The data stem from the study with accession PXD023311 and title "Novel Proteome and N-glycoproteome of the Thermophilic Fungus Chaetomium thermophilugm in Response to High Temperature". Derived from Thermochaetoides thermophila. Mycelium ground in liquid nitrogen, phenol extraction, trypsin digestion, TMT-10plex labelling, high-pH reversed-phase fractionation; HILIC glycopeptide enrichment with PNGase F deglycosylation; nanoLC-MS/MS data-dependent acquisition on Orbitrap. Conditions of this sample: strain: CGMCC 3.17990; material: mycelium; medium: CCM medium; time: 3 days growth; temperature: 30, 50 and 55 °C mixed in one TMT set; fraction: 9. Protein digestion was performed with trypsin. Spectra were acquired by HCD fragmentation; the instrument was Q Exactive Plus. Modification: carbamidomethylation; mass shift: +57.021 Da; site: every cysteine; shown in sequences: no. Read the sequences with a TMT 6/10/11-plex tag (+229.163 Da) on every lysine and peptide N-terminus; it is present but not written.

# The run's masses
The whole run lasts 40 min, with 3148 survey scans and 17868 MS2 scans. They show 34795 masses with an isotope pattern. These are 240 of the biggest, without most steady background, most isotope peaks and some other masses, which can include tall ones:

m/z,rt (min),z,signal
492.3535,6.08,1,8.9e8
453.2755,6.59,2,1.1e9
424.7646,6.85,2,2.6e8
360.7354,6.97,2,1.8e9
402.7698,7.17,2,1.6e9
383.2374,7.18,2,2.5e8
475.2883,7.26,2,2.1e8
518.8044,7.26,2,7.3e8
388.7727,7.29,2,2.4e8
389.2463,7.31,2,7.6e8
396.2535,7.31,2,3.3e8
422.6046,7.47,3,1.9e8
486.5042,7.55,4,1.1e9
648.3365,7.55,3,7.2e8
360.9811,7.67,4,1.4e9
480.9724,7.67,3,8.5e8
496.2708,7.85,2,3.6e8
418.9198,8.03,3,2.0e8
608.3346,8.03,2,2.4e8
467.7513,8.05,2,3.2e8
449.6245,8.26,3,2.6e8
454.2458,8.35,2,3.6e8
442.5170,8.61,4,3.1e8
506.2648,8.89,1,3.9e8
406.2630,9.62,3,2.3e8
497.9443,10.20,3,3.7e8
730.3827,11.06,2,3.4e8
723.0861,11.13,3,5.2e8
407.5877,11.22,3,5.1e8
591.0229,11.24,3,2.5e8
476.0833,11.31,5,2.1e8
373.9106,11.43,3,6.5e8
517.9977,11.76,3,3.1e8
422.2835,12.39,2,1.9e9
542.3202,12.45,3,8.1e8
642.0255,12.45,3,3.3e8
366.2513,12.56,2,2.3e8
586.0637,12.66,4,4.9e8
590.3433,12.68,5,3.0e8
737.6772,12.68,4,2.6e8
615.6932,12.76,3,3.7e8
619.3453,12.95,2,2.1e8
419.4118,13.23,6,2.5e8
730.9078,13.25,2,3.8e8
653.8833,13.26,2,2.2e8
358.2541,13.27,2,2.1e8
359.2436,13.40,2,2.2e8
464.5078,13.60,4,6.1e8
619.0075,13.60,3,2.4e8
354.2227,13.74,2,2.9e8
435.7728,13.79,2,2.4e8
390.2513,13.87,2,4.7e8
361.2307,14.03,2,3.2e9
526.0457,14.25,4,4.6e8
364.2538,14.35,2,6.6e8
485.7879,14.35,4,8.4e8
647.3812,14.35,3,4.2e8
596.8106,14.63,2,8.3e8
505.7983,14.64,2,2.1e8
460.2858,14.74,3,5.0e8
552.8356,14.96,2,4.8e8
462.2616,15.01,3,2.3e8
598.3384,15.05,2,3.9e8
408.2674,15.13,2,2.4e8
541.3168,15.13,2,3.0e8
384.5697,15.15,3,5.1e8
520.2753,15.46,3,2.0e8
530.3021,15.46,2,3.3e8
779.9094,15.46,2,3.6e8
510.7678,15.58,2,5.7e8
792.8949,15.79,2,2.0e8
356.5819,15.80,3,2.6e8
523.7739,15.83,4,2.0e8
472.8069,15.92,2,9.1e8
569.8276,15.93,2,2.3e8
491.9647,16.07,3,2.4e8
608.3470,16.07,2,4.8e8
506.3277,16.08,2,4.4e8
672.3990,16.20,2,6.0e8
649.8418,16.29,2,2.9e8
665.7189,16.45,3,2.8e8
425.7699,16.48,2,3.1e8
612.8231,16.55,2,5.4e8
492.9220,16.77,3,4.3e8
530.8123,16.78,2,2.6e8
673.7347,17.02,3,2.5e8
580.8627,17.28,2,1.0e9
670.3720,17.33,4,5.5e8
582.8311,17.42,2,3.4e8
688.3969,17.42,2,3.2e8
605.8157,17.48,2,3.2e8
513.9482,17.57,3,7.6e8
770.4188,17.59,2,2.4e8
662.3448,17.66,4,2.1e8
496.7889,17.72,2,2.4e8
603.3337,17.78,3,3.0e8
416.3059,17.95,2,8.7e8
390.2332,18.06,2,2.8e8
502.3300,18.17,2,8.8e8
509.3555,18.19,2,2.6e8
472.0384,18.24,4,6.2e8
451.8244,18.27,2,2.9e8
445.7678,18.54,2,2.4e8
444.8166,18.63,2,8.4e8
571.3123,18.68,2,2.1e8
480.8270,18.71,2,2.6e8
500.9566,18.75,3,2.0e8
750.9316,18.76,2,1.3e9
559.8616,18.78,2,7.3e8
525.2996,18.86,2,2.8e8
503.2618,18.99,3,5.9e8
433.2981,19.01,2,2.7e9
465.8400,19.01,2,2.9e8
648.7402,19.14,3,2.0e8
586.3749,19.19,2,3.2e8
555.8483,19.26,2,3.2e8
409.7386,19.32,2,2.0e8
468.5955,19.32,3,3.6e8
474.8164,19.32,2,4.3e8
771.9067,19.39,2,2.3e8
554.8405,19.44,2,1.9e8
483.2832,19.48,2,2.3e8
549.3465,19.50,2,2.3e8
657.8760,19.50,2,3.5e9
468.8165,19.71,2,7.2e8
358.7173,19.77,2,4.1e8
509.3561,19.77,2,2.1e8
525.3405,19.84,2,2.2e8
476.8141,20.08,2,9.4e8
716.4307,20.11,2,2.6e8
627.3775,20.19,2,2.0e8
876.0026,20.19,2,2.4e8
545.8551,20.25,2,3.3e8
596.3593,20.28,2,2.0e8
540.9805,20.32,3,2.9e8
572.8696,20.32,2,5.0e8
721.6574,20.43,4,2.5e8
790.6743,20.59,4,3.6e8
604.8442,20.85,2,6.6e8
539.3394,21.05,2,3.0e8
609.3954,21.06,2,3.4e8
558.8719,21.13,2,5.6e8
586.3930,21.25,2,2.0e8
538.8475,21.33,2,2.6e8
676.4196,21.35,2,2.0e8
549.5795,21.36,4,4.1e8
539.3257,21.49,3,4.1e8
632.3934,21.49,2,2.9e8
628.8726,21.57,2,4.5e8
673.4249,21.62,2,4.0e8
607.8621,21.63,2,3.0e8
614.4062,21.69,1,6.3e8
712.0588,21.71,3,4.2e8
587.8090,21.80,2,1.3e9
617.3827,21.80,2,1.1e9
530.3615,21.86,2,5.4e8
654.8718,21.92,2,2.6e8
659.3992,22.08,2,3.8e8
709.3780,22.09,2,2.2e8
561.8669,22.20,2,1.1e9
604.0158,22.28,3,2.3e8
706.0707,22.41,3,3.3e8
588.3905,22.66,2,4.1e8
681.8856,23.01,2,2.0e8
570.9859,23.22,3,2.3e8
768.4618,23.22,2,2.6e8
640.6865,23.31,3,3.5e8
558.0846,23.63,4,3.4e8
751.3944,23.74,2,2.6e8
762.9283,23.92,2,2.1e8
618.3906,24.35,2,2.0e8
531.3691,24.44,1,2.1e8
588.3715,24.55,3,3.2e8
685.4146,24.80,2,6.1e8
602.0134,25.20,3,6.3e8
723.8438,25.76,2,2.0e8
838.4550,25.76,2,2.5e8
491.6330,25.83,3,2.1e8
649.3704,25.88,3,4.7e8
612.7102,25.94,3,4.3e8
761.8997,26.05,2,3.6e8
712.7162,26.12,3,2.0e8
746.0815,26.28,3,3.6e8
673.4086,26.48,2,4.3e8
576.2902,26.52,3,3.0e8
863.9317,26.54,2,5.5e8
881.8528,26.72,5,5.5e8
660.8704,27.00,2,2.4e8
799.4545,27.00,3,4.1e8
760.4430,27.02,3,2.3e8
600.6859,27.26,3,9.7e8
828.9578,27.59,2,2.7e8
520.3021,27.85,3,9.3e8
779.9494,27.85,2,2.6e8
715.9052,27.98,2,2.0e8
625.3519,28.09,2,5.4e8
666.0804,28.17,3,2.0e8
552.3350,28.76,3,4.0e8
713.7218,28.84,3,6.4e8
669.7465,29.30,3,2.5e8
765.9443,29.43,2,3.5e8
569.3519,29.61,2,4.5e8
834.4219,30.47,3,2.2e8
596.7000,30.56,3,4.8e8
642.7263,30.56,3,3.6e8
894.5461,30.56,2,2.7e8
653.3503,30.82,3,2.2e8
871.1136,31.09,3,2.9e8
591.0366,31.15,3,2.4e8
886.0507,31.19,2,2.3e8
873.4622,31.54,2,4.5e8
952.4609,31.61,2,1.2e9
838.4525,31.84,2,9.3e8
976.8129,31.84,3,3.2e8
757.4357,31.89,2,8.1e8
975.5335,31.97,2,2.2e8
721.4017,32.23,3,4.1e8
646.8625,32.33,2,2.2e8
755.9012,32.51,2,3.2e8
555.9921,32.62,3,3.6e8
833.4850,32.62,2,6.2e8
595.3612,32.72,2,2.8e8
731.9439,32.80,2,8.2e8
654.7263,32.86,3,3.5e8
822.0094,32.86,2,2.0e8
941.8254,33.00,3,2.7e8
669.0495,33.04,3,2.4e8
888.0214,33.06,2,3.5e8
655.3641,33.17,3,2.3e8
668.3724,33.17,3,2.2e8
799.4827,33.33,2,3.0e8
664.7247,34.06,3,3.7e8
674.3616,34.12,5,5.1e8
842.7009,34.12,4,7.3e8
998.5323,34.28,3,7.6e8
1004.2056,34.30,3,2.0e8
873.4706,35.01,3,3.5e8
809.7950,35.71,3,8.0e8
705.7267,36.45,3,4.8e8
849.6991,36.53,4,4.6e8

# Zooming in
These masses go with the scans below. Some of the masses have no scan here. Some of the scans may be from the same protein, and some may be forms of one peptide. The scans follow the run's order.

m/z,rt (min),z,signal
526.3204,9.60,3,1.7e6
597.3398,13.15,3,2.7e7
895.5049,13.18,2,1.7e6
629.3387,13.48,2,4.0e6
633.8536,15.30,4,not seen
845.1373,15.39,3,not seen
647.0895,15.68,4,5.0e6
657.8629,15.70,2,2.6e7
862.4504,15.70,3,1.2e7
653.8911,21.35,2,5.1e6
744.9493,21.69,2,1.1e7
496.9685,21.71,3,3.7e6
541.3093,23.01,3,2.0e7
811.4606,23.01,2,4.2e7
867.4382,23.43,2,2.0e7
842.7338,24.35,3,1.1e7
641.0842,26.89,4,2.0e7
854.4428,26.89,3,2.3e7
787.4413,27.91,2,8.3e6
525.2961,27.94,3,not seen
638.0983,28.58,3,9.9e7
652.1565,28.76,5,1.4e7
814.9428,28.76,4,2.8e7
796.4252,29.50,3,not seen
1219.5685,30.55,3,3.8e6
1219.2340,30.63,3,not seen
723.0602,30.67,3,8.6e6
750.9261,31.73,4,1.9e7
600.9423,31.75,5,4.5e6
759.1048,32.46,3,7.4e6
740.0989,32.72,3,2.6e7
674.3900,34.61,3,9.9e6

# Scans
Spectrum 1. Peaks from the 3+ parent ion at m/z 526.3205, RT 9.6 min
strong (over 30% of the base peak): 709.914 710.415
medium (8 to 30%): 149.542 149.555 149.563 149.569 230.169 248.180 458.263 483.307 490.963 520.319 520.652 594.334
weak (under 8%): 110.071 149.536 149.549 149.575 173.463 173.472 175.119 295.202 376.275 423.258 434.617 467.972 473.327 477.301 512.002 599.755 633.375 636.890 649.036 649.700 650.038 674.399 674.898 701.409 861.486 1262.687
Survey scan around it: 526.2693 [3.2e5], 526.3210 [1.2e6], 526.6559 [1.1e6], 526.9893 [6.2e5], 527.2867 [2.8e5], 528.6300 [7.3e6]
Putative peptide: EKEVQEK [30%]; alternatively KEEVKQE [20%]; alternatively other [50%]
Another sequence also explains some of the peaks.
Fragment annotation under the best match: 230.169 whole tag; 376.275 y(1); 423.258 b(3)++; 520.319 p-H2O+++; 520.652 p-NH3+++; 633.375 y(3); 861.486 y(5)

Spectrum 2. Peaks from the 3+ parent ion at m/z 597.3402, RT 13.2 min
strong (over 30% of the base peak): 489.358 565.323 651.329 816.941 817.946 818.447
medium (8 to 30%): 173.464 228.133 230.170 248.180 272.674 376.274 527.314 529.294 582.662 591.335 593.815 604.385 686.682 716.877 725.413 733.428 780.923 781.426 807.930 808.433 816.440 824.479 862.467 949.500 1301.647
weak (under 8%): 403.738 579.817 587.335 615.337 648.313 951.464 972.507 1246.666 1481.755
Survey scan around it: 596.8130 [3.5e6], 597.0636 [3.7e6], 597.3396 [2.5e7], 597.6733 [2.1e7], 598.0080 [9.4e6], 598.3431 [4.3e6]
Putative peptide: ASRPTVSEEDLK [99%]
From: vesicle-fusing ATPase (CTHT_0018520, G0S2U5, Chaetomium thermophilum)
Fragment annotation: 230.170 whole tag; 272.674 b(3)++; 376.274 y(1); 489.358 y(2); 527.314 b(3)-NH3; 529.294 b(8)++; 591.335 p-H2O+++; 593.815 b(9)++; 604.385 y(3); 651.329 b(10)++; 725.413 b(5)-NH3; 733.428 y(4); 824.479 b(6)-NH3; 862.467 y(5); 949.500 y(6); 1246.666 y(9); 1301.647 b(10)

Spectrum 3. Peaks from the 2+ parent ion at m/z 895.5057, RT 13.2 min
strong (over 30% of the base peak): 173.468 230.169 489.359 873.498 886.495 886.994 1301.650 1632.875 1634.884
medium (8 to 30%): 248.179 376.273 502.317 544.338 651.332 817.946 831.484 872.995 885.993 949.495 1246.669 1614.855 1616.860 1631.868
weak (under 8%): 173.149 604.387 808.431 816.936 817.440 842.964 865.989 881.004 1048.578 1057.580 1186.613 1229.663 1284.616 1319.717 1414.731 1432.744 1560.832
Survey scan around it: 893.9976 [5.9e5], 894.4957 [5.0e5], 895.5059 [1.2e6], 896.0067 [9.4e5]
The same neutral mass as scan 2, in a different charge state and at about the same time. Recurring here: that scan's b(10), b(10)++, y(1), y(2), y(3), y(6) and y(9).
Putative peptide: ASRPTVSEEDLK [99%]
From: vesicle-fusing ATPase (CTHT_0018520, G0S2U5, Chaetomium thermophilum)
Fragment annotation: 230.169 whole tag; 376.273 y(1); 489.359 y(2); 544.338 b(3); 604.387 y(3); 651.332 b(10)++; 886.495 p-H2O++; 886.994 p-NH3++; 949.495 y(6); 1048.578 y(7); 1057.580 b(8); 1186.613 b(9); 1246.669 y(9); 1284.616 b(10)-NH3; 1301.650 b(10); 1414.731 b(11)

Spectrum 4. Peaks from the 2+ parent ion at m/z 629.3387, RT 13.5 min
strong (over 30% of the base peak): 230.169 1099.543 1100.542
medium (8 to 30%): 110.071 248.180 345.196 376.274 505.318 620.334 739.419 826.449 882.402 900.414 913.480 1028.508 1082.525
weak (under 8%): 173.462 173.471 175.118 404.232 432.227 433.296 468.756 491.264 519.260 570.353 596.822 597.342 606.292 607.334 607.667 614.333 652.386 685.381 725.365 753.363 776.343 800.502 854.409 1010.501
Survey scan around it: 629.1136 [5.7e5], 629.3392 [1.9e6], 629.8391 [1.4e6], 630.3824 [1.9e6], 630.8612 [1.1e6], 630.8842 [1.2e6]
Putative peptide: DSSSFEK [99%]
From: Protein CMS1 (CSM1, G0S1B3, Chaetomium thermophilum)
Fragment annotation: 230.169 whole tag; 345.196 b(1); 376.274 y(1); 404.232 a(2); 432.227 b(2); 491.264 a(3); 505.318 y(2); 519.260 b(3); 606.292 b(4); 620.334 p-H2O++; 652.386 y(3); 725.365 a(5); 739.419 y(4); 753.363 b(5); 826.449 y(5); 854.409 a(6); 882.402 b(6); 913.480 y(6)

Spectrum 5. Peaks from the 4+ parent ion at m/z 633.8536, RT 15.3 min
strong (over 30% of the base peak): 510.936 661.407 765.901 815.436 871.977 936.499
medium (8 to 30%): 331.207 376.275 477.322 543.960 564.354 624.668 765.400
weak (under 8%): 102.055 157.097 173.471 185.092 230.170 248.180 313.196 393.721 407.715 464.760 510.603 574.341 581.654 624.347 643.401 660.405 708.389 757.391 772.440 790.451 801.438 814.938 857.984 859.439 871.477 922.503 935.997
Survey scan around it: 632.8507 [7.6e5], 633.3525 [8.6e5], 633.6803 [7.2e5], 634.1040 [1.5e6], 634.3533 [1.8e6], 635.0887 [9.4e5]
Putative peptide: RKPGMEEEDVLEPSTK [99%]
From: UDP-glucose-glycoprotein glucosyltransferase-like protein (CTHT_0048990, G0SB58, Chaetomium thermophilum)
Fragment annotation: 102.055 E immonium; 157.097 int PS-CO; 185.092 int PS; 230.170 whole tag; 331.207 y(4)++; 376.275 y(1); 477.322 y(2); 510.936 b(9)+++; 543.960 b(10)+++; 564.354 y(3); 581.654 b(11)+++; 624.668 b(12)+++; 643.401 y(4)-H2O; 661.407 y(4); 708.389 b(8)++; 757.391 b(9)-NH3++; 765.901 b(9)++; 772.440 y(5)-H2O; 790.451 y(5); 815.436 b(10)++; 871.977 b(11)++; 936.499 b(12)++

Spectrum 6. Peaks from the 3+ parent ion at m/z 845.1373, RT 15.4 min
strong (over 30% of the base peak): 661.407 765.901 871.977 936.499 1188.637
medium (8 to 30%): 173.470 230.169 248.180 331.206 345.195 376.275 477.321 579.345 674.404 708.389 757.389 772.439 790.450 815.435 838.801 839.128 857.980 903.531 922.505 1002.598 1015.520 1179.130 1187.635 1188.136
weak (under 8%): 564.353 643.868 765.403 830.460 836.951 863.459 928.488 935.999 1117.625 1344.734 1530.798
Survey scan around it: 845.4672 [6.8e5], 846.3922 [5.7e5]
Putative peptide: RKPGMEEEDVLEPSTK as its M+1 isotope [99%]
From: UDP-glucose-glycoprotein glucosyltransferase-like protein (CTHT_0048990, G0SB58, Chaetomium thermophilum)
Fragment annotation: 230.169 whole tag; 331.206 y(4)++; 376.275 y(1); 477.321 y(2); 564.353 y(3); 579.345 b(6)++; 643.868 b(7)++; 661.407 y(4); 708.389 b(8)++; 757.389 b(9)-NH3++; 765.901 b(9)++; 772.439 y(5)-H2O; 790.450 y(5); 815.435 b(10)++; 838.801 p-H2O+++; 839.128 p-NH3+++; 863.459 b(11)-NH3++; 871.977 b(11)++; 903.531 y(6); 936.499 b(12)++; 1002.598 y(7); 1117.625 y(8); 1530.798 b(9)

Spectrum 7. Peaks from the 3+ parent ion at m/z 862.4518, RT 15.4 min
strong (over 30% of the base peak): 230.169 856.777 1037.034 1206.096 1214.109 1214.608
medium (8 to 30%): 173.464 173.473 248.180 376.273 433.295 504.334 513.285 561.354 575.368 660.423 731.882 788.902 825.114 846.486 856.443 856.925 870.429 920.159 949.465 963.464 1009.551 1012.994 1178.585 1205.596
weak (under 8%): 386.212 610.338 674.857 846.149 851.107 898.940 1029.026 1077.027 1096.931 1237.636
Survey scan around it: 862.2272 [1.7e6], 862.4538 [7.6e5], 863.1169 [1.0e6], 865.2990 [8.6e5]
Putative peptide: PADYKGEENNYGEVQGK [99%]
From: Uncharacterized protein (CTHT_0007020, G0RYK5, Chaetomium thermophilum)
Fragment annotation: 230.169 whole tag; 376.273 y(1); 433.295 y(2); 513.285 b(3); 561.354 y(3); 610.338 b(7)++; 660.423 y(4); 674.857 b(8)++; 731.882 b(9)++; 788.902 b(10)++; 846.486 y(6); 856.443 p-H2O+++; 856.777 p-NH3+++; 870.429 b(11)++; 898.940 b(12)++; 963.464 b(13)++; 1009.551 y(7); 1012.994 b(14)++; 1037.034 y(14)++; 1077.027 b(15)++; 1237.636 y(9)

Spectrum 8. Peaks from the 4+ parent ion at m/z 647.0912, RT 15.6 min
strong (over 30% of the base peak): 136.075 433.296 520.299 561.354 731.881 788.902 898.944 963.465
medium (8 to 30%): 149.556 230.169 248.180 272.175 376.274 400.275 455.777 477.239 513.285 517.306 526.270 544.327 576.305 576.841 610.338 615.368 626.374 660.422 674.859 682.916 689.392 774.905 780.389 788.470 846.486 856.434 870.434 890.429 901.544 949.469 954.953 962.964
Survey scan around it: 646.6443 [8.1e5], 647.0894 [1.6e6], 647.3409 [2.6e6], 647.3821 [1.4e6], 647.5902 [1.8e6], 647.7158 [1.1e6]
Same neutral mass as scan 7, at another charge and at about the same time. Shared peaks include scan 7's b(11)++, b(12)++, b(13)++, y(1), y(2), y(3), y(4) and y(6).
Putative peptide: PADYKGEENNYGEVQGK [99%]
From: Uncharacterized protein (CTHT_0007020, G0RYK5, Chaetomium thermophilum)
Fragment annotation: 136.075 Y immonium; 230.169 whole tag; 376.274 y(1); 433.296 y(2); 513.285 b(3); 517.306 b(5)++; 544.327 y(3)-NH3; 561.354 y(3); 610.338 b(7)++; 660.422 y(4); 674.859 b(8)++; 731.881 b(9)++; 780.389 b(10)-NH3++; 788.902 b(10)++; 846.486 y(6); 870.434 b(11)++; 890.429 b(12)-NH3++; 898.944 b(12)++; 954.953 b(13)-NH3++; 963.465 b(13)++

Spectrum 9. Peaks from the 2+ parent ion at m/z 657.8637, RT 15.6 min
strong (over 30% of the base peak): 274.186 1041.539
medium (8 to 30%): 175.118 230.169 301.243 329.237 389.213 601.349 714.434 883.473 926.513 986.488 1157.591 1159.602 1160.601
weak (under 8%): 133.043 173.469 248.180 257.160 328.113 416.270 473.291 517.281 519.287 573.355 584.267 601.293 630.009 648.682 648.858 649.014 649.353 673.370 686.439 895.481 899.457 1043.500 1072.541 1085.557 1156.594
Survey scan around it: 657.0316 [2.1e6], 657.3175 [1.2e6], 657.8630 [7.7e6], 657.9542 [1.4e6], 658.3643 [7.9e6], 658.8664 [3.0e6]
Putative peptide: VSGQLPDDVR [99%]
From: Transcription elongation factor SPT4 (CTHT_0067760, G0SGW0, Chaetomium thermophilum)
Fragment annotation: 175.118 y(1); 230.169 whole tag; 257.160 y(2)-NH3; 274.186 y(2); 301.243 a(1); 328.113 int PDD; 329.237 b(1); 389.213 y(3); 416.270 b(2); 473.291 b(3); 573.355 a(4); 584.267 y(5)-NH3; 601.293 y(5); 601.349 b(4); 648.858 p-H2O++; 649.353 p-NH3++; 686.439 a(5); 714.434 b(5); 899.457 y(8); 926.513 b(7); 986.488 y(9); 1041.539 b(8)

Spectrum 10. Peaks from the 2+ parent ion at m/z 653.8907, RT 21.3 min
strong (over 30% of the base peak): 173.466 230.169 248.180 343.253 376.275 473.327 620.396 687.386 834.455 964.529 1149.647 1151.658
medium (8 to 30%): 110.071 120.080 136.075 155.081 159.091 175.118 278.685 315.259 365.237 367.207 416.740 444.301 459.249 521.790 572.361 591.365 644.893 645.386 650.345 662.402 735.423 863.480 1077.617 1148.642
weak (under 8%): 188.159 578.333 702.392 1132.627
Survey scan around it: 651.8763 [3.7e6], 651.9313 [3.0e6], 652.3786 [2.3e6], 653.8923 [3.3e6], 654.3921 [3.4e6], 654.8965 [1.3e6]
Putative peptide: LTQDFPK [99%]
From: UDP-glucose-glycoprotein glucosyltransferase-like protein (CTHT_0048990, G0SB58, Chaetomium thermophilum)
Fragment annotation: 120.080 F immonium; 230.169 whole tag; 315.259 a(1); 343.253 b(1); 376.275 y(1); 444.301 b(2); 473.327 y(2); 572.361 b(3); 620.396 y(3); 687.386 b(4); 735.423 y(4); 834.455 b(5); 863.480 y(5); 964.529 y(6)

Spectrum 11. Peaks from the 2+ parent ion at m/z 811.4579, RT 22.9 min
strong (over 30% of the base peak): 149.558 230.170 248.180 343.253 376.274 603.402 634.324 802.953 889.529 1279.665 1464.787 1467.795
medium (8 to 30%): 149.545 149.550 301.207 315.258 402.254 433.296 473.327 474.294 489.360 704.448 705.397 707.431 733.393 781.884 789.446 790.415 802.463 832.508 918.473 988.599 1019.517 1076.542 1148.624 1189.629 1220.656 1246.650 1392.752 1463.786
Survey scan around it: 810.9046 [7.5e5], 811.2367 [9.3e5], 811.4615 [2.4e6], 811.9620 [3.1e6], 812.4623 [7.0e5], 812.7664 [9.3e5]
Putative peptide: IMCVGQTGLGK [99%]
From: Putative GTP binding protein (CTHT_0001700, G0RZ49, Chaetomium thermophilum)
Fragment annotation: 230.170 whole tag; 315.258 a(1); 343.253 b(1); 376.274 y(1); 433.296 y(2); 474.294 b(2); 603.402 y(4); 634.324 b(3); 704.448 y(5); 705.397 a(4); 733.393 b(4); 790.415 b(5); 802.463 p-H2O++; 802.953 p-NH3++; 832.508 y(6); 889.529 y(7); 918.473 b(6); 988.599 y(8); 1019.517 b(7); 1076.542 b(8); 1148.624 y(9); 1189.629 b(9); 1246.650 b(10); 1279.665 y(10)

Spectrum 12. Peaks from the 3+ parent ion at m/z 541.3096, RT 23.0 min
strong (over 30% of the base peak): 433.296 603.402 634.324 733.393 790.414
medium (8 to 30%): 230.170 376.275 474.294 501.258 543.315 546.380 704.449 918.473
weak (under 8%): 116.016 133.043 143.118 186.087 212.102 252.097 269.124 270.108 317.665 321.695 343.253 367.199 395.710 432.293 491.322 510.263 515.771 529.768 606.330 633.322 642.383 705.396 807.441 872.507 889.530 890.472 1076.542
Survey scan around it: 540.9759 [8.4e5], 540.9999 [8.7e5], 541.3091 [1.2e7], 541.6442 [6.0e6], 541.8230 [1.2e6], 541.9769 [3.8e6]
Same neutral mass as scan 11, in a different charge state and at about the same time. The peaks in common include that scan's b(5), b(6), b(8), y(1), y(2), y(4), y(5) and y(7).
Putative peptide: IMCVGQTGLGK [99%]
From: Putative GTP binding protein (CTHT_0001700, G0RZ49, Chaetomium thermophilum)
Fragment annotation: 133.043 C(cam) immonium; 186.087 int GQ; 230.170 whole tag; 343.253 b(1); 376.275 y(1); 433.296 y(2); 474.294 b(2); 546.380 y(3); 603.402 y(4); 606.330 a(3); 634.324 b(3); 704.449 y(5); 705.396 a(4); 733.393 b(4); 790.414 b(5); 872.507 y(7)-NH3; 889.530 y(7); 890.472 a(6); 918.473 b(6); 1076.542 b(8)

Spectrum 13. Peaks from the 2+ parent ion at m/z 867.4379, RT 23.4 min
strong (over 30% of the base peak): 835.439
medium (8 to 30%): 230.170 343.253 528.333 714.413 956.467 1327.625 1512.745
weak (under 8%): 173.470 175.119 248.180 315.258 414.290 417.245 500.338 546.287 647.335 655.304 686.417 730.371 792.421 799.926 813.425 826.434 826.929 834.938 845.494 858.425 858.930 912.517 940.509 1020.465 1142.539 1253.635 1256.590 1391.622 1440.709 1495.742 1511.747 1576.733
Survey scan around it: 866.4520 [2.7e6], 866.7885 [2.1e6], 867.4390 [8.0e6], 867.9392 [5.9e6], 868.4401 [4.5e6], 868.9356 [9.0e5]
Putative peptide: IANWPEM(ox)TEIER [99%]
From: Uncharacterized protein (CTHT_0007020, G0RYK5, Chaetomium thermophilum)
Fragment annotation: 175.119 y(1); 230.170 whole tag; 315.258 a(1); 343.253 b(1); 414.290 b(2); 417.245 y(3); 500.338 a(3); 528.333 b(3); 546.287 y(4); 647.335 y(5); 686.417 a(4); 714.413 b(4); 730.371 y(6)-CH4SO; 835.439 p-CH4SO++; 858.425 p-H2O++; 858.930 p-NH3++; 912.517 a(6); 940.509 b(6); 956.467 y(8)-CH4SO; 1020.465 y(8); 1142.539 y(9)-CH4SO; 1253.635 b(9)-CH4SO; 1256.590 y(10)-CH4SO; 1327.625 y(11)-CH4SO; 1391.622 y(11)

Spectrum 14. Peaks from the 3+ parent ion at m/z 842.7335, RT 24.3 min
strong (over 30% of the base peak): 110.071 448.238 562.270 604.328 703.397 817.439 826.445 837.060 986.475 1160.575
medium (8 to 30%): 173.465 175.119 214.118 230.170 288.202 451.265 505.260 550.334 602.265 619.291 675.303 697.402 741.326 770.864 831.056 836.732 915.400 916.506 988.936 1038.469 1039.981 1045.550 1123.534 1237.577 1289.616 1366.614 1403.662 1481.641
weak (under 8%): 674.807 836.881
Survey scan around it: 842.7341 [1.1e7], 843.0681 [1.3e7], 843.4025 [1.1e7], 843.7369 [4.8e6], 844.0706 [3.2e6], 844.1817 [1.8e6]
Putative peptide: W(diox)GVVNVEDENHCEFVYLR [90%]
From: Putative GTP binding protein (CTHT_0001700, G0RZ49, Chaetomium thermophilum)
Fragment annotation: 110.071 H immonium; 175.119 y(1); 214.118 int VN; 230.170 whole tag; 288.202 y(2); 448.238 b(1); 451.265 y(3); 505.260 b(2); 550.334 y(4); 562.270 y(8)++; 604.328 b(3); 619.291 y(9)++; 674.807 y(10)-H2O++; 675.303 y(10)-NH3++; 697.402 y(5); 703.397 b(4); 741.326 y(11)++; 770.864 b(11)++; 817.439 b(5); 826.445 y(6); 836.732 p-H2O+++; 837.060 p-NH3+++; 915.400 b(13)++; 916.506 b(6); 986.475 y(7); 988.936 b(14)++; 1038.469 b(15)++; 1039.981 y(17)++; 1045.550 b(7); 1123.534 y(8); 1160.575 b(8); 1237.577 y(9); 1289.616 b(9); 1366.614 y(10); 1403.662 b(10); 1481.641 y(11)

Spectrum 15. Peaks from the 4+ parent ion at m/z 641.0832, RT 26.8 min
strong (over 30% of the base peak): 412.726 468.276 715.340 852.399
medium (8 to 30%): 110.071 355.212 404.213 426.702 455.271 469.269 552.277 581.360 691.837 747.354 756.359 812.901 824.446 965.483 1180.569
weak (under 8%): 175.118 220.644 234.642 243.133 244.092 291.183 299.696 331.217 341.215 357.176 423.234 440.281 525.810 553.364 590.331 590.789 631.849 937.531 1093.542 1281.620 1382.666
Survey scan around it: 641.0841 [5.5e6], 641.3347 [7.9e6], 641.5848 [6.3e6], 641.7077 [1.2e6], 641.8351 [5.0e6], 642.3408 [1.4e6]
Putative peptide: THLQDLIETTSQIHYETFR [99%]
From: Putative GTP binding protein (CTHT_0001700, G0RZ49, Chaetomium thermophilum)
Fragment annotation: 110.071 H immonium; 175.118 y(1); 234.642 b(2)++; 243.133 int IE; 244.092 int QD; 291.183 b(3)++; 331.217 b(1); 355.212 b(4)++; 357.176 int LQD; 404.213 b(5)-NH3++; 412.726 b(5)++; 423.234 y(3); 426.702 y(6)++; 440.281 a(2); 468.276 b(2); 469.269 b(6)++; 525.810 b(7)++; 552.277 y(4); 553.364 a(3); 581.360 b(3); 590.331 b(8)++; 590.789 y(9)++; 631.849 b(9)-H2O++; 691.837 y(11)++; 715.340 y(5); 747.354 y(12)-H2O++; 756.359 y(12)++; 812.901 y(13)++; 824.446 b(5); 852.399 y(6); 937.531 b(6); 965.483 y(7); 1093.542 y(8); 1180.569 y(9); 1281.620 y(10); 1382.666 y(11)

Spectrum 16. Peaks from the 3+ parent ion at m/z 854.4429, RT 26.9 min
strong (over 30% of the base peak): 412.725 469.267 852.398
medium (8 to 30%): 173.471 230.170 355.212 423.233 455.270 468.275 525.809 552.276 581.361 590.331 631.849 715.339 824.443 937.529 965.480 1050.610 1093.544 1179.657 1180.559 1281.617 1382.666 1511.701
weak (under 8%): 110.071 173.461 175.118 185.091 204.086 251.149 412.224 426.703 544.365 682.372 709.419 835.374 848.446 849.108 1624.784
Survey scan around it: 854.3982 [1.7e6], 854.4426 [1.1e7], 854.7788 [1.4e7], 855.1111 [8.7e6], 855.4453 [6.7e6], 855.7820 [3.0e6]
Same neutral mass as scan 15, at another charge and at about the same time. The peaks in common include scan 15's y(4), y(5), y(6), y(6)++, y(7), y(8), y(10) and y(11).
Putative peptide: THLQDLIETTSQIHYETFR [99%]
From: Putative GTP binding protein (CTHT_0001700, G0RZ49, Chaetomium thermophilum)
Fragment annotation: 110.071 H immonium; 175.118 y(1); 230.170 whole tag; 251.149 int HL; 355.212 b(4)++; 412.725 b(5)++; 423.233 y(3); 426.703 y(6)++; 468.275 b(2); 469.267 b(6)++; 525.809 b(7)++; 552.276 y(4); 581.361 b(3); 590.331 b(8)++; 631.849 b(9)-H2O++; 682.372 b(10)-H2O++; 709.419 b(4); 715.339 y(5); 824.443 b(5); 835.374 y(6)-NH3; 848.446 p-H2O+++; 852.398 y(6); 937.529 b(6); 965.480 y(7); 1050.610 b(7); 1093.544 y(8); 1179.657 b(8); 1281.617 y(10); 1382.666 y(11); 1511.701 y(12); 1624.784 y(13)

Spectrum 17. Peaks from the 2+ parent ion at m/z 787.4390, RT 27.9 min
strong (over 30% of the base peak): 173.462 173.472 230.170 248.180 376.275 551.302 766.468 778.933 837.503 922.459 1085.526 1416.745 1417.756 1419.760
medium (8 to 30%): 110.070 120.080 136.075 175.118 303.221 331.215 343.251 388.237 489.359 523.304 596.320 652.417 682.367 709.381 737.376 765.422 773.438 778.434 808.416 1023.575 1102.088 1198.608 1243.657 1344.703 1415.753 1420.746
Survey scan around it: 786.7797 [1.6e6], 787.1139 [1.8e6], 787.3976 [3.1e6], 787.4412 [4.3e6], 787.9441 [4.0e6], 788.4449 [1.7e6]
Putative peptide: TGYWANYLK [99%]
From: UDP-glucose-glycoprotein glucosyltransferase-like protein (CTHT_0048990, G0SB58, Chaetomium thermophilum)
Fragment annotation: 136.075 Y immonium; 230.170 whole tag; 303.221 a(1); 331.215 b(1); 376.275 y(1); 388.237 b(2); 489.359 y(2); 523.304 a(3); 551.302 b(3); 652.417 y(3); 709.381 a(4); 737.376 b(4); 766.468 y(4); 778.434 p-H2O++; 778.933 p-NH3++; 808.416 b(5); 837.503 y(5); 922.459 b(6); 1023.575 y(6); 1085.526 b(7); 1198.608 b(8); 1243.657 y(8)

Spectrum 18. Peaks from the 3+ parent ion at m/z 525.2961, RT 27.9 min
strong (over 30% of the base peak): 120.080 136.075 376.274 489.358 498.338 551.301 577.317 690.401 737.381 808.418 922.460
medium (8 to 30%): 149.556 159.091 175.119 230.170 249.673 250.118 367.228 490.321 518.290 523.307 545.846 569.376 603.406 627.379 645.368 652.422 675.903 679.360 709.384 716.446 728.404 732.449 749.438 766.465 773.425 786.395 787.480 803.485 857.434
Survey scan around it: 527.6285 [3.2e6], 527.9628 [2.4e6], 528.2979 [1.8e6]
The same neutral mass as scan 17, in a different charge state and at about the same time. The peaks in common include scan 17's b(3), b(4), b(5), b(6), y(1), y(2), y(3) and y(4).
Putative peptide: TGYWANYLK [99%]
From: UDP-glucose-glycoprotein glucosyltransferase-like protein (CTHT_0048990, G0SB58, Chaetomium thermophilum)
Fragment annotation: 136.075 Y immonium; 159.091 W immonium; 230.170 whole tag; 376.274 y(1); 489.358 y(2); 523.307 a(3); 551.301 b(3); 652.422 y(3); 709.384 a(4); 737.381 b(4); 749.438 y(4)-NH3; 766.465 y(4); 808.418 b(5); 922.460 b(6)

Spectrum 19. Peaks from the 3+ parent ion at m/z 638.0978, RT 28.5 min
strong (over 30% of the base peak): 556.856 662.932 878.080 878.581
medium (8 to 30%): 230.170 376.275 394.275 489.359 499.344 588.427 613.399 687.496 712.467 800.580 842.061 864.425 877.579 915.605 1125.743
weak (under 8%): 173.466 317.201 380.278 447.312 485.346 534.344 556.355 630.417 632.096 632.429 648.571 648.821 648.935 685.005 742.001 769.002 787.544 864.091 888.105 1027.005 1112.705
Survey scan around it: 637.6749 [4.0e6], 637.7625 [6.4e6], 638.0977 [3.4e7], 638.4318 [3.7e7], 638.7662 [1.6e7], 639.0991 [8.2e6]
Putative peptide: SLKPIDIVVLK [99%]
From: Putative GTP binding protein (CTHT_0001700, G0RZ49, Chaetomium thermophilum)
Fragment annotation: 230.170 whole tag; 317.201 b(1); 376.275 y(1); 394.275 b(3)++; 489.359 y(2); 499.344 b(5)++; 556.856 b(6)++; 588.427 y(3); 613.399 b(7)++; 632.096 p-H2O+++; 632.429 p-H2O+++ iso1; 662.932 b(8)++; 687.496 y(4); 712.467 b(9)++; 742.001 y(9)++; 769.002 b(10)++; 787.544 b(3); 800.580 y(5); 915.605 y(6); 1112.705 b(6); 1125.743 y(8)

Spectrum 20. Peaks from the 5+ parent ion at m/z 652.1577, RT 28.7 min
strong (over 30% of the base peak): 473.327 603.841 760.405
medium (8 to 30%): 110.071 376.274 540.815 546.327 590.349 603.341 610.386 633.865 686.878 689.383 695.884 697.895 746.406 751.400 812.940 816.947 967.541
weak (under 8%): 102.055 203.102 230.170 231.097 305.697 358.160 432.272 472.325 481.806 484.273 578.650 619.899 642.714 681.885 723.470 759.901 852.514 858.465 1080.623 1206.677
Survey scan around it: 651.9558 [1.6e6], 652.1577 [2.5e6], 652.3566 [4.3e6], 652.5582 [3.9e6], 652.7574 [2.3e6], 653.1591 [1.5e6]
Putative peptide: KFEVEDPSEITEQSVLDELHPK [99%]
From: Twinfilin (CTHT_0021560, G0S3K3, Chaetomium thermophilum)
Fragment annotation: 102.055 E immonium; 110.071 H immonium; 203.102 int TE-CO; 230.170 whole tag; 231.097 int TE; 305.697 y(3)++; 358.160 int EVE; 376.274 y(1); 432.272 b(3)++; 473.327 y(2); 481.806 b(4)++; 484.273 y(6)++; 540.815 y(7)++; 546.327 b(5)++; 590.349 y(8)++; 603.841 b(6)++; 610.386 y(3); 633.865 y(9)++; 686.878 b(8)-H2O++; 689.383 y(10)-NH3++; 695.884 b(8)++; 697.895 y(10)++; 723.470 y(4); 751.400 b(9)-H2O++; 760.405 b(9)++; 812.940 y(12)++; 816.947 b(10)++; 852.514 y(5); 858.465 b(11)-H2O++; 967.541 y(6); 1080.623 y(7); 1206.677 b(6)

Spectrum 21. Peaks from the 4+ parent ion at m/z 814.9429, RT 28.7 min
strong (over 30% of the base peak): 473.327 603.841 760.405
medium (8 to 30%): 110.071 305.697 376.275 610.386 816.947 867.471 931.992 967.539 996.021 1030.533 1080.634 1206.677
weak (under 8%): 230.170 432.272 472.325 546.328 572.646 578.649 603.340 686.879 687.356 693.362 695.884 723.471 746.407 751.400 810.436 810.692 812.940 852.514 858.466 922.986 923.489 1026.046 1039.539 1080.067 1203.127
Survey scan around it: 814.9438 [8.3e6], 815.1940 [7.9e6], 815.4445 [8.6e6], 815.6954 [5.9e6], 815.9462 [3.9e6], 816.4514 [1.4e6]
Same neutral mass as scan 20, at another charge and at about the same time. Shared peaks include scan 20's y(2), y(3), y(3)++, y(4), y(5), y(6), y(7) and y(12)++.
Putative peptide: KFEVEDPSEITEQSVLDELHPK [99%]
From: Twinfilin (CTHT_0021560, G0S3K3, Chaetomium thermophilum)
Fragment annotation: 110.071 H immonium; 230.170 whole tag; 305.697 y(3)++; 376.275 y(1); 432.272 b(3)++; 473.327 y(2); 546.328 b(5)++; 603.841 b(6)++; 610.386 y(3); 686.879 b(8)-H2O++; 695.884 b(8)++; 723.471 y(4); 751.400 b(9)-H2O++; 760.405 b(9)++; 810.436 p-H2O++++; 810.692 p-NH3++++; 812.940 y(12)++; 816.947 b(10)++; 852.514 y(5); 858.466 b(11)-H2O++; 867.471 b(11)++; 922.986 b(12)-H2O++; 923.489 b(12)-H2O++ iso1; 931.992 b(12)++; 967.539 y(6); 996.021 b(13)++; 1026.046 y(16)++; 1030.533 b(14)-H2O++; 1039.539 b(14)++; 1080.067 b(15)-H2O++; 1080.634 y(7); 1203.127 b(17)++; 1206.677 b(6)

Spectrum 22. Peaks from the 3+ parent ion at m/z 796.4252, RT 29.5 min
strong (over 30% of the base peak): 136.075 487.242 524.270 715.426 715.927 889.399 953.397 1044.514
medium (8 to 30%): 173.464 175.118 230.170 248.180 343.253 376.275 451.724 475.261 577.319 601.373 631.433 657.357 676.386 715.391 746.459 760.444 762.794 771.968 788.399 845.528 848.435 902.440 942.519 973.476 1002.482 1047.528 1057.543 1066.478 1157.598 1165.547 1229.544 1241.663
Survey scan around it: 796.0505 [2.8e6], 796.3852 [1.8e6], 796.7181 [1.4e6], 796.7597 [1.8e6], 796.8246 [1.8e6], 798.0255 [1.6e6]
Putative peptide: TVM(ox)VN(deam)GQAVALDNLGPMVVGR [85%]; alternatively other [15%]
From: Uncharacterized protein (CTHT_0007020, G0RYK5, Chaetomium thermophilum)
Fragment annotation: 175.118 y(1); 230.170 whole tag; 577.319 b(3); 676.386 b(4); 715.391 y(7); 848.435 b(6); 942.519 y(9); 1047.528 b(8); 1057.543 y(10); 1241.663 y(12)

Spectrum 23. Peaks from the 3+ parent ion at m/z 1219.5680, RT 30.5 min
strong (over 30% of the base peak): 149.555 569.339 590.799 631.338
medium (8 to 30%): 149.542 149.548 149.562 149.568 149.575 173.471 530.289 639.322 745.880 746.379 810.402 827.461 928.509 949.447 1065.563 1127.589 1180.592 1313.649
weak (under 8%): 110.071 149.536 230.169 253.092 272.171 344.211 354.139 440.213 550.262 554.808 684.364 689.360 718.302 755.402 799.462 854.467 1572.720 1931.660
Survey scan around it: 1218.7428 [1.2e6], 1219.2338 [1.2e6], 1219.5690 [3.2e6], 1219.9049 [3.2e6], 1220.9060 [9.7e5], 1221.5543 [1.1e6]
Putative peptide: NWTPVTHDPVNEYDWGSDADCLVADPLSPR as its M+1 isotope [99%]
From: Phospholipase (CTHT_0038480, G0S8L2, Chaetomium thermophilum)
Fragment annotation: 110.071 H immonium; 230.169 whole tag; 253.092 int HD; 272.171 y(2); 344.211 b(1); 354.139 int THD; 440.213 int PVNE; 530.289 b(2); 550.262 int PVTHD; 569.339 y(5); 590.799 b(8)++; 631.338 b(3); 639.322 b(9)++; 684.364 y(6); 718.302 int PVNEYD; 745.880 b(11)++; 746.379 b(11)++ iso1; 755.402 y(7); 799.462 a(5); 810.402 b(12)++; 827.461 b(5); 854.467 y(8); 928.509 b(6); 949.447 b(14)++; 1065.563 b(7); 1127.589 y(10); 1180.592 b(8); 1313.649 y(12); 1572.720 y(15)

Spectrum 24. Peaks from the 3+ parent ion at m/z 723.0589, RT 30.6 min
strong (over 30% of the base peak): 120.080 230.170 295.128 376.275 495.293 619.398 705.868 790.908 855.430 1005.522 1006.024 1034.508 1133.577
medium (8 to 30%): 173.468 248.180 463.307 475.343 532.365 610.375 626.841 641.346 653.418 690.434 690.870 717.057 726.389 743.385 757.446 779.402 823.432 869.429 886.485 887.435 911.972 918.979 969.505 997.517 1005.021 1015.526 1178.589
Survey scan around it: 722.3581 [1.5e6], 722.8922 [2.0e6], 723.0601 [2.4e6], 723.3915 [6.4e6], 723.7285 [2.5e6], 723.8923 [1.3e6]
Putative peptide: TWKDYEEFFSK [99%]
From: Phospholipase (CTHT_0038480, G0S8L2, Chaetomium thermophilum)
Fragment annotation: 120.080 F immonium; 230.170 whole tag; 376.275 y(1); 463.307 y(2); 495.293 b(4)++; 610.375 y(3); 641.346 b(6)++; 705.868 b(7)++; 717.057 p-H2O+++; 757.446 y(4); 779.402 b(8)++; 886.485 y(5); 918.979 y(10)++; 997.517 y(6)-H2O; 1015.526 y(6); 1178.589 y(7)

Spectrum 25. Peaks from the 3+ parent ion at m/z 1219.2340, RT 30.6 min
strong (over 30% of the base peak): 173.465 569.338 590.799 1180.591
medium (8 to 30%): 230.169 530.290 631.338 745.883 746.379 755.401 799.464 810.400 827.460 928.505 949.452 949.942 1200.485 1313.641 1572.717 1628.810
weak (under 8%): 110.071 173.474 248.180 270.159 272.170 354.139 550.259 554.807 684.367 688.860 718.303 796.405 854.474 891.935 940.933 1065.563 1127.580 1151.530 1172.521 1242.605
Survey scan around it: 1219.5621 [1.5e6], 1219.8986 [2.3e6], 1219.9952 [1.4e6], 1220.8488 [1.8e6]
Putative peptide: NWTPVTHDPVNEYDWGSDADCLVADPLSPR [99%]
From: Phospholipase (CTHT_0038480, G0S8L2, Chaetomium thermophilum)
Fragment annotation: 110.071 H immonium; 230.169 whole tag; 272.170 y(2); 354.139 int THD; 530.290 b(2); 550.259 int PVTHD; 569.338 y(5); 590.799 b(8)++; 631.338 b(3); 684.367 y(6); 688.860 b(10)++; 718.303 int PVNEYD; 745.883 b(11)++; 746.379 b(11)++ iso1; 755.401 y(7); 799.464 a(5); 810.400 b(12)++; 827.460 b(5); 854.474 y(8); 891.935 b(13)++; 928.505 b(6); 940.933 b(14)-NH3++; 949.452 b(14)++; 1065.563 b(7); 1127.580 y(10); 1180.591 b(8); 1242.605 y(11); 1313.641 y(12); 1572.717 y(15)

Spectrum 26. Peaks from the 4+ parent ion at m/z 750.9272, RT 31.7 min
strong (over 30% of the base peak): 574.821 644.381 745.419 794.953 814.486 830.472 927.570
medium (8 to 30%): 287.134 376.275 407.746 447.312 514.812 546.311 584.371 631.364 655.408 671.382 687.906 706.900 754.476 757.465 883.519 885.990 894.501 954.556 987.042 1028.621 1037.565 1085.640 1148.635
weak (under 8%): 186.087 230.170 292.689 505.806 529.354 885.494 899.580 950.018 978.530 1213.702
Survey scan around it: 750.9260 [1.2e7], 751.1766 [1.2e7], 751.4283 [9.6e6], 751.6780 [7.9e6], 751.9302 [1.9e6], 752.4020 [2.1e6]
Putative peptide: SVLDLGLTGQQAVDLLGHAEVAHAK [99%]
From: UDP-glucose-glycoprotein glucosyltransferase-like protein (CTHT_0048990, G0SB58, Chaetomium thermophilum)
Fragment annotation: 186.087 int GQ; 230.170 whole tag; 287.134 int TGQ; 292.689 y(3)++; 376.275 y(1); 447.312 y(2); 529.354 b(3); 546.311 y(8)++; 574.821 y(9)++; 584.371 y(3); 631.364 y(10)++; 644.381 b(4); 655.408 y(4); 687.906 y(11)++; 745.419 y(12)++; 754.476 y(5); 757.465 b(5); 794.953 y(13)++; 814.486 b(6); 830.472 y(14)++; 883.519 y(6); 885.494 y(15)-H2O++; 885.990 y(15)-NH3++; 894.501 y(15)++; 899.580 a(7); 927.570 b(7); 950.018 y(16)-NH3++; 954.556 y(7); 978.530 y(17)-NH3++; 987.042 y(17)++; 1028.621 b(8); 1037.565 y(18)++; 1085.640 b(9); 1148.635 y(9); 1213.702 b(10)

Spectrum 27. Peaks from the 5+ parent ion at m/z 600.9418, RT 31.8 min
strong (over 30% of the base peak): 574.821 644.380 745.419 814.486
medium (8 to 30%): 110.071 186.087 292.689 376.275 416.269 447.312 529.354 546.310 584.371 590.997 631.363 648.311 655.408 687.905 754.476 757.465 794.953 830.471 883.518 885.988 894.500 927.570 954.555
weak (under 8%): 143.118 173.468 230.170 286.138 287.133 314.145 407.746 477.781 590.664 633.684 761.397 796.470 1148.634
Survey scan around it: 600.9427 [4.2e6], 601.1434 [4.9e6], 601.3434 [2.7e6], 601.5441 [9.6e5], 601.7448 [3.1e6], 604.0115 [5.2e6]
The same neutral mass as scan 26, at another charge and at about the same time. The peaks in common include scan 26's y(9), y(9)++, y(10)++, y(11)++, y(12)++, y(13)++, y(14)++ and y(15)++.
Putative peptide: SVLDLGLTGQQAVDLLGHAEVAHAK [99%]
From: UDP-glucose-glycoprotein glucosyltransferase-like protein (CTHT_0048990, G0SB58, Chaetomium thermophilum)
Fragment annotation: 110.071 H immonium; 186.087 int GQ; 230.170 whole tag; 286.138 int DLG; 287.133 int TGQ; 292.689 y(3)++; 314.145 int GQQ; 376.275 y(1); 416.269 b(2); 447.312 y(2); 477.781 y(7)++; 529.354 b(3); 546.310 y(8)++; 574.821 y(9)++; 584.371 y(3); 631.363 y(10)++; 644.380 b(4); 655.408 y(4); 687.905 y(11)++; 745.419 y(12)++; 754.476 y(5); 757.465 b(5); 794.953 y(13)++; 796.470 b(6)-H2O; 814.486 b(6); 830.471 y(14)++; 883.518 y(6); 885.988 y(15)-NH3++; 894.500 y(15)++; 927.570 b(7); 954.555 y(7); 1148.634 y(9)

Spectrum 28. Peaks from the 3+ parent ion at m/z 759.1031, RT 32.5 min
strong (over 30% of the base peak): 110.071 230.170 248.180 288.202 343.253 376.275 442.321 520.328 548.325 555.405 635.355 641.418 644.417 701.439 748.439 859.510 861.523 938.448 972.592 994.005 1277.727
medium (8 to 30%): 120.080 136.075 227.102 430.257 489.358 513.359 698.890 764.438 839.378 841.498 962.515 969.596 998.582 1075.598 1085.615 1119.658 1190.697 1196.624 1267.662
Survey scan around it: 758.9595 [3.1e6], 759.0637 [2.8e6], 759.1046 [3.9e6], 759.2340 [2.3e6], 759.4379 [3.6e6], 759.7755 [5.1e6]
Putative peptide: unknown

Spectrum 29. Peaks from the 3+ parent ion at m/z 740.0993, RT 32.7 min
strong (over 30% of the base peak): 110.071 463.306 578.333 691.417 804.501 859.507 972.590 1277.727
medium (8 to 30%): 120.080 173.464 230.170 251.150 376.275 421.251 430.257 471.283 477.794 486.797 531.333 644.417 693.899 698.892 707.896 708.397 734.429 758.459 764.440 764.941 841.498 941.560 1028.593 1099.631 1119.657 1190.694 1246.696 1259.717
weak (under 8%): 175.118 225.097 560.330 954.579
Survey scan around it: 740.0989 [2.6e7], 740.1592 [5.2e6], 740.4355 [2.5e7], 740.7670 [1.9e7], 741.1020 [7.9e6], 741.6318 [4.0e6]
Putative peptide: STLINTIFASHLIDSK [99%]
From: Putative GTP binding protein (CTHT_0001700, G0RZ49, Chaetomium thermophilum)
Fragment annotation: 110.071 H immonium; 120.080 F immonium; 225.097 int SH; 230.170 whole tag; 251.150 int HL; 376.275 y(1); 463.306 y(2); 471.283 y(6)++; 531.333 b(3); 578.333 y(3); 644.417 b(4); 691.417 y(4); 698.892 b(11)-H2O++; 707.896 b(11)++; 708.397 b(11)++ iso1; 734.429 p-NH3+++; 758.459 b(5); 764.440 b(12)++; 764.941 b(12)++ iso1; 804.501 y(5); 841.498 b(6)-H2O; 859.507 b(6); 941.560 y(6); 954.579 b(7)-H2O; 972.590 b(7); 1028.593 y(7); 1099.631 y(8); 1119.657 b(8); 1190.694 b(9); 1246.696 y(9); 1259.717 b(10)-H2O; 1277.727 b(10)

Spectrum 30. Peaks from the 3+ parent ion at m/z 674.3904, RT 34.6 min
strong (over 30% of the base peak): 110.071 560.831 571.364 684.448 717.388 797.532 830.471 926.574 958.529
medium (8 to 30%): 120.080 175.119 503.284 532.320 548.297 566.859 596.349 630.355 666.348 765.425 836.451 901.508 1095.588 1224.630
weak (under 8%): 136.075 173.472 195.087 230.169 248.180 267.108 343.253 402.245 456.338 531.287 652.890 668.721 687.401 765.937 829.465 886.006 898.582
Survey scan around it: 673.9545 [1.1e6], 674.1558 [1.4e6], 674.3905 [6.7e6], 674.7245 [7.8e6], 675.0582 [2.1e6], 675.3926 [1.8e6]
Putative peptide: LIDLIEHGALSVENLR [99%]
From: Protein CMS1 (CSM1, G0S1B3, Chaetomium thermophilum)
Fragment annotation: 110.071 H immonium; 175.119 y(1); 195.087 int HG; 230.169 whole tag; 267.108 int EH; 343.253 b(1); 402.245 y(3); 456.338 b(2); 531.287 y(4); 532.320 b(7)++; 548.297 y(10)++; 560.831 b(8)++; 571.364 b(3); 596.349 b(9)++; 630.355 y(5); 652.890 b(10)++; 668.721 p-NH3+++; 684.448 b(4); 687.401 b(11)-H2O++; 717.388 y(6); 797.532 b(5); 830.471 y(7); 898.582 a(6); 901.508 y(8); 926.574 b(6); 958.529 y(9); 1095.588 y(10); 1224.630 y(11)

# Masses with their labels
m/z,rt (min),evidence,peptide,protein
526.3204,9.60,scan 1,EKEVQEK (only a guess),-
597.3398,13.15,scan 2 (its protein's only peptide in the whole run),ASRPTVSEEDLK,vesicle-fusing ATPase (G0S2U5) (rests on one peptide)
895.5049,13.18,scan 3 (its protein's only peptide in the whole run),ASRPTVSEEDLK,vesicle-fusing ATPase (G0S2U5) (rests on one peptide)
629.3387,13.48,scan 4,DSSSFEK,CSM1
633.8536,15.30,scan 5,RKPGMEEEDVLEPSTK,UDP-glucose-glycoprotein glucosyltransferase-like protein (G0SB58)
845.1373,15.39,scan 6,RKPGMEEEDVLEPSTK as its M+1 isotope,UDP-glucose-glycoprotein glucosyltransferase-like protein (G0SB58)
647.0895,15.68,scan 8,PADYKGEENNYGEVQGK,Uncharacterized protein (G0RYK5)
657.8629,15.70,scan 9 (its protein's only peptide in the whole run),VSGQLPDDVR,Transcription elongation factor SPT4 (G0SGW0) (rests on one peptide)
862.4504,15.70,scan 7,PADYKGEENNYGEVQGK,Uncharacterized protein (G0RYK5)
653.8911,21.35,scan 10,LTQDFPK,UDP-glucose-glycoprotein glucosyltransferase-like protein (G0SB58)
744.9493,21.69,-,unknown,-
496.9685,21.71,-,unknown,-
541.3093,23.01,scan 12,IMCVGQTGLGK,Putative GTP binding protein (G0RZ49)
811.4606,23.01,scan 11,IMCVGQTGLGK,Putative GTP binding protein (G0RZ49)
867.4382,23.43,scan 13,IANWPEM(ox)TEIER,Uncharacterized protein (G0RYK5)
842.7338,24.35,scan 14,W(diox)GVVNVEDENHCEFVYLR,Putative GTP binding protein (G0RZ49)
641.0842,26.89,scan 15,THLQDLIETTSQIHYETFR,Putative GTP binding protein (G0RZ49)
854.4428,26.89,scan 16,THLQDLIETTSQIHYETFR,Putative GTP binding protein (G0RZ49)
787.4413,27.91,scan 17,TGYWANYLK,UDP-glucose-glycoprotein glucosyltransferase-like protein (G0SB58)
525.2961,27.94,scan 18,TGYWANYLK,UDP-glucose-glycoprotein glucosyltransferase-like protein (G0SB58)
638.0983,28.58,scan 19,SLKPIDIVVLK,Putative GTP binding protein (G0RZ49)
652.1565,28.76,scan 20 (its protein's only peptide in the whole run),KFEVEDPSEITEQSVLDELHPK,Twinfilin (G0S3K3) (rests on one peptide)
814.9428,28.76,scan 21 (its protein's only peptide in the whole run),KFEVEDPSEITEQSVLDELHPK,Twinfilin (G0S3K3) (rests on one peptide)
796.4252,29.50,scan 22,TVM(ox)VN(deam)GQAVALDNLGPMVVGR,Uncharacterized protein (G0RYK5)
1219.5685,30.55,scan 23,NWTPVTHDPVNEYDWGSDADCLVADPLSPR as its M+1 isotope,Phospholipase (G0S8L2)
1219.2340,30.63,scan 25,NWTPVTHDPVNEYDWGSDADCLVADPLSPR,Phospholipase (G0S8L2)
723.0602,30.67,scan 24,TWKDYEEFFSK,Phospholipase (G0S8L2)
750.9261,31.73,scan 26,SVLDLGLTGQQAVDLLGHAEVAHAK,UDP-glucose-glycoprotein glucosyltransferase-like protein (G0SB58)
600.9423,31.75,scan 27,SVLDLGLTGQQAVDLLGHAEVAHAK,UDP-glucose-glycoprotein glucosyltransferase-like protein (G0SB58)
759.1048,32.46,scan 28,unknown,-
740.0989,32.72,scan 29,STLINTIFASHLIDSK,Putative GTP binding protein (G0RZ49)
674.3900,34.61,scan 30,LIDLIEHGALSVENLR,CSM1

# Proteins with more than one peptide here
- Scans 4 and 30: 2 peptides of Protein CMS1 (CSM1, G0S1B3, Chaetomium thermophilum). These scans cover residues 87-93 and 185-200 of its 251 residues.
- Scans 5, 6, 10, 17, 18, 26 and 27: 4 peptides of UDP-glucose-glycoprotein glucosyltransferase-like protein (CTHT_0048990, G0SB58, Chaetomium thermophilum). These scans cover residues 314-320, 383-407, 1140-1155 and 1344-1352 of its 1509 residues.
- Scans 7, 8, 13 and 22: 3 peptides of Uncharacterized protein (CTHT_0007020, G0RYK5, Chaetomium thermophilum). These scans cover residues 150-170, 177-188 and 211-227 of its 234 residues.
- Scans 11, 12, 14, 15, 16, 19 and 29: 5 peptides of Putative GTP binding protein (CTHT_0001700, G0RZ49, Chaetomium thermophilum). These scans cover residues 37-63, 157-167, 256-273 and 279-297 of its 343 residues.
- Scans 23, 24 and 25: 2 peptides of Phospholipase (CTHT_0038480, G0S8L2, Chaetomium thermophilum). These scans cover residues 714-743 and 773-783 of its 862 residues.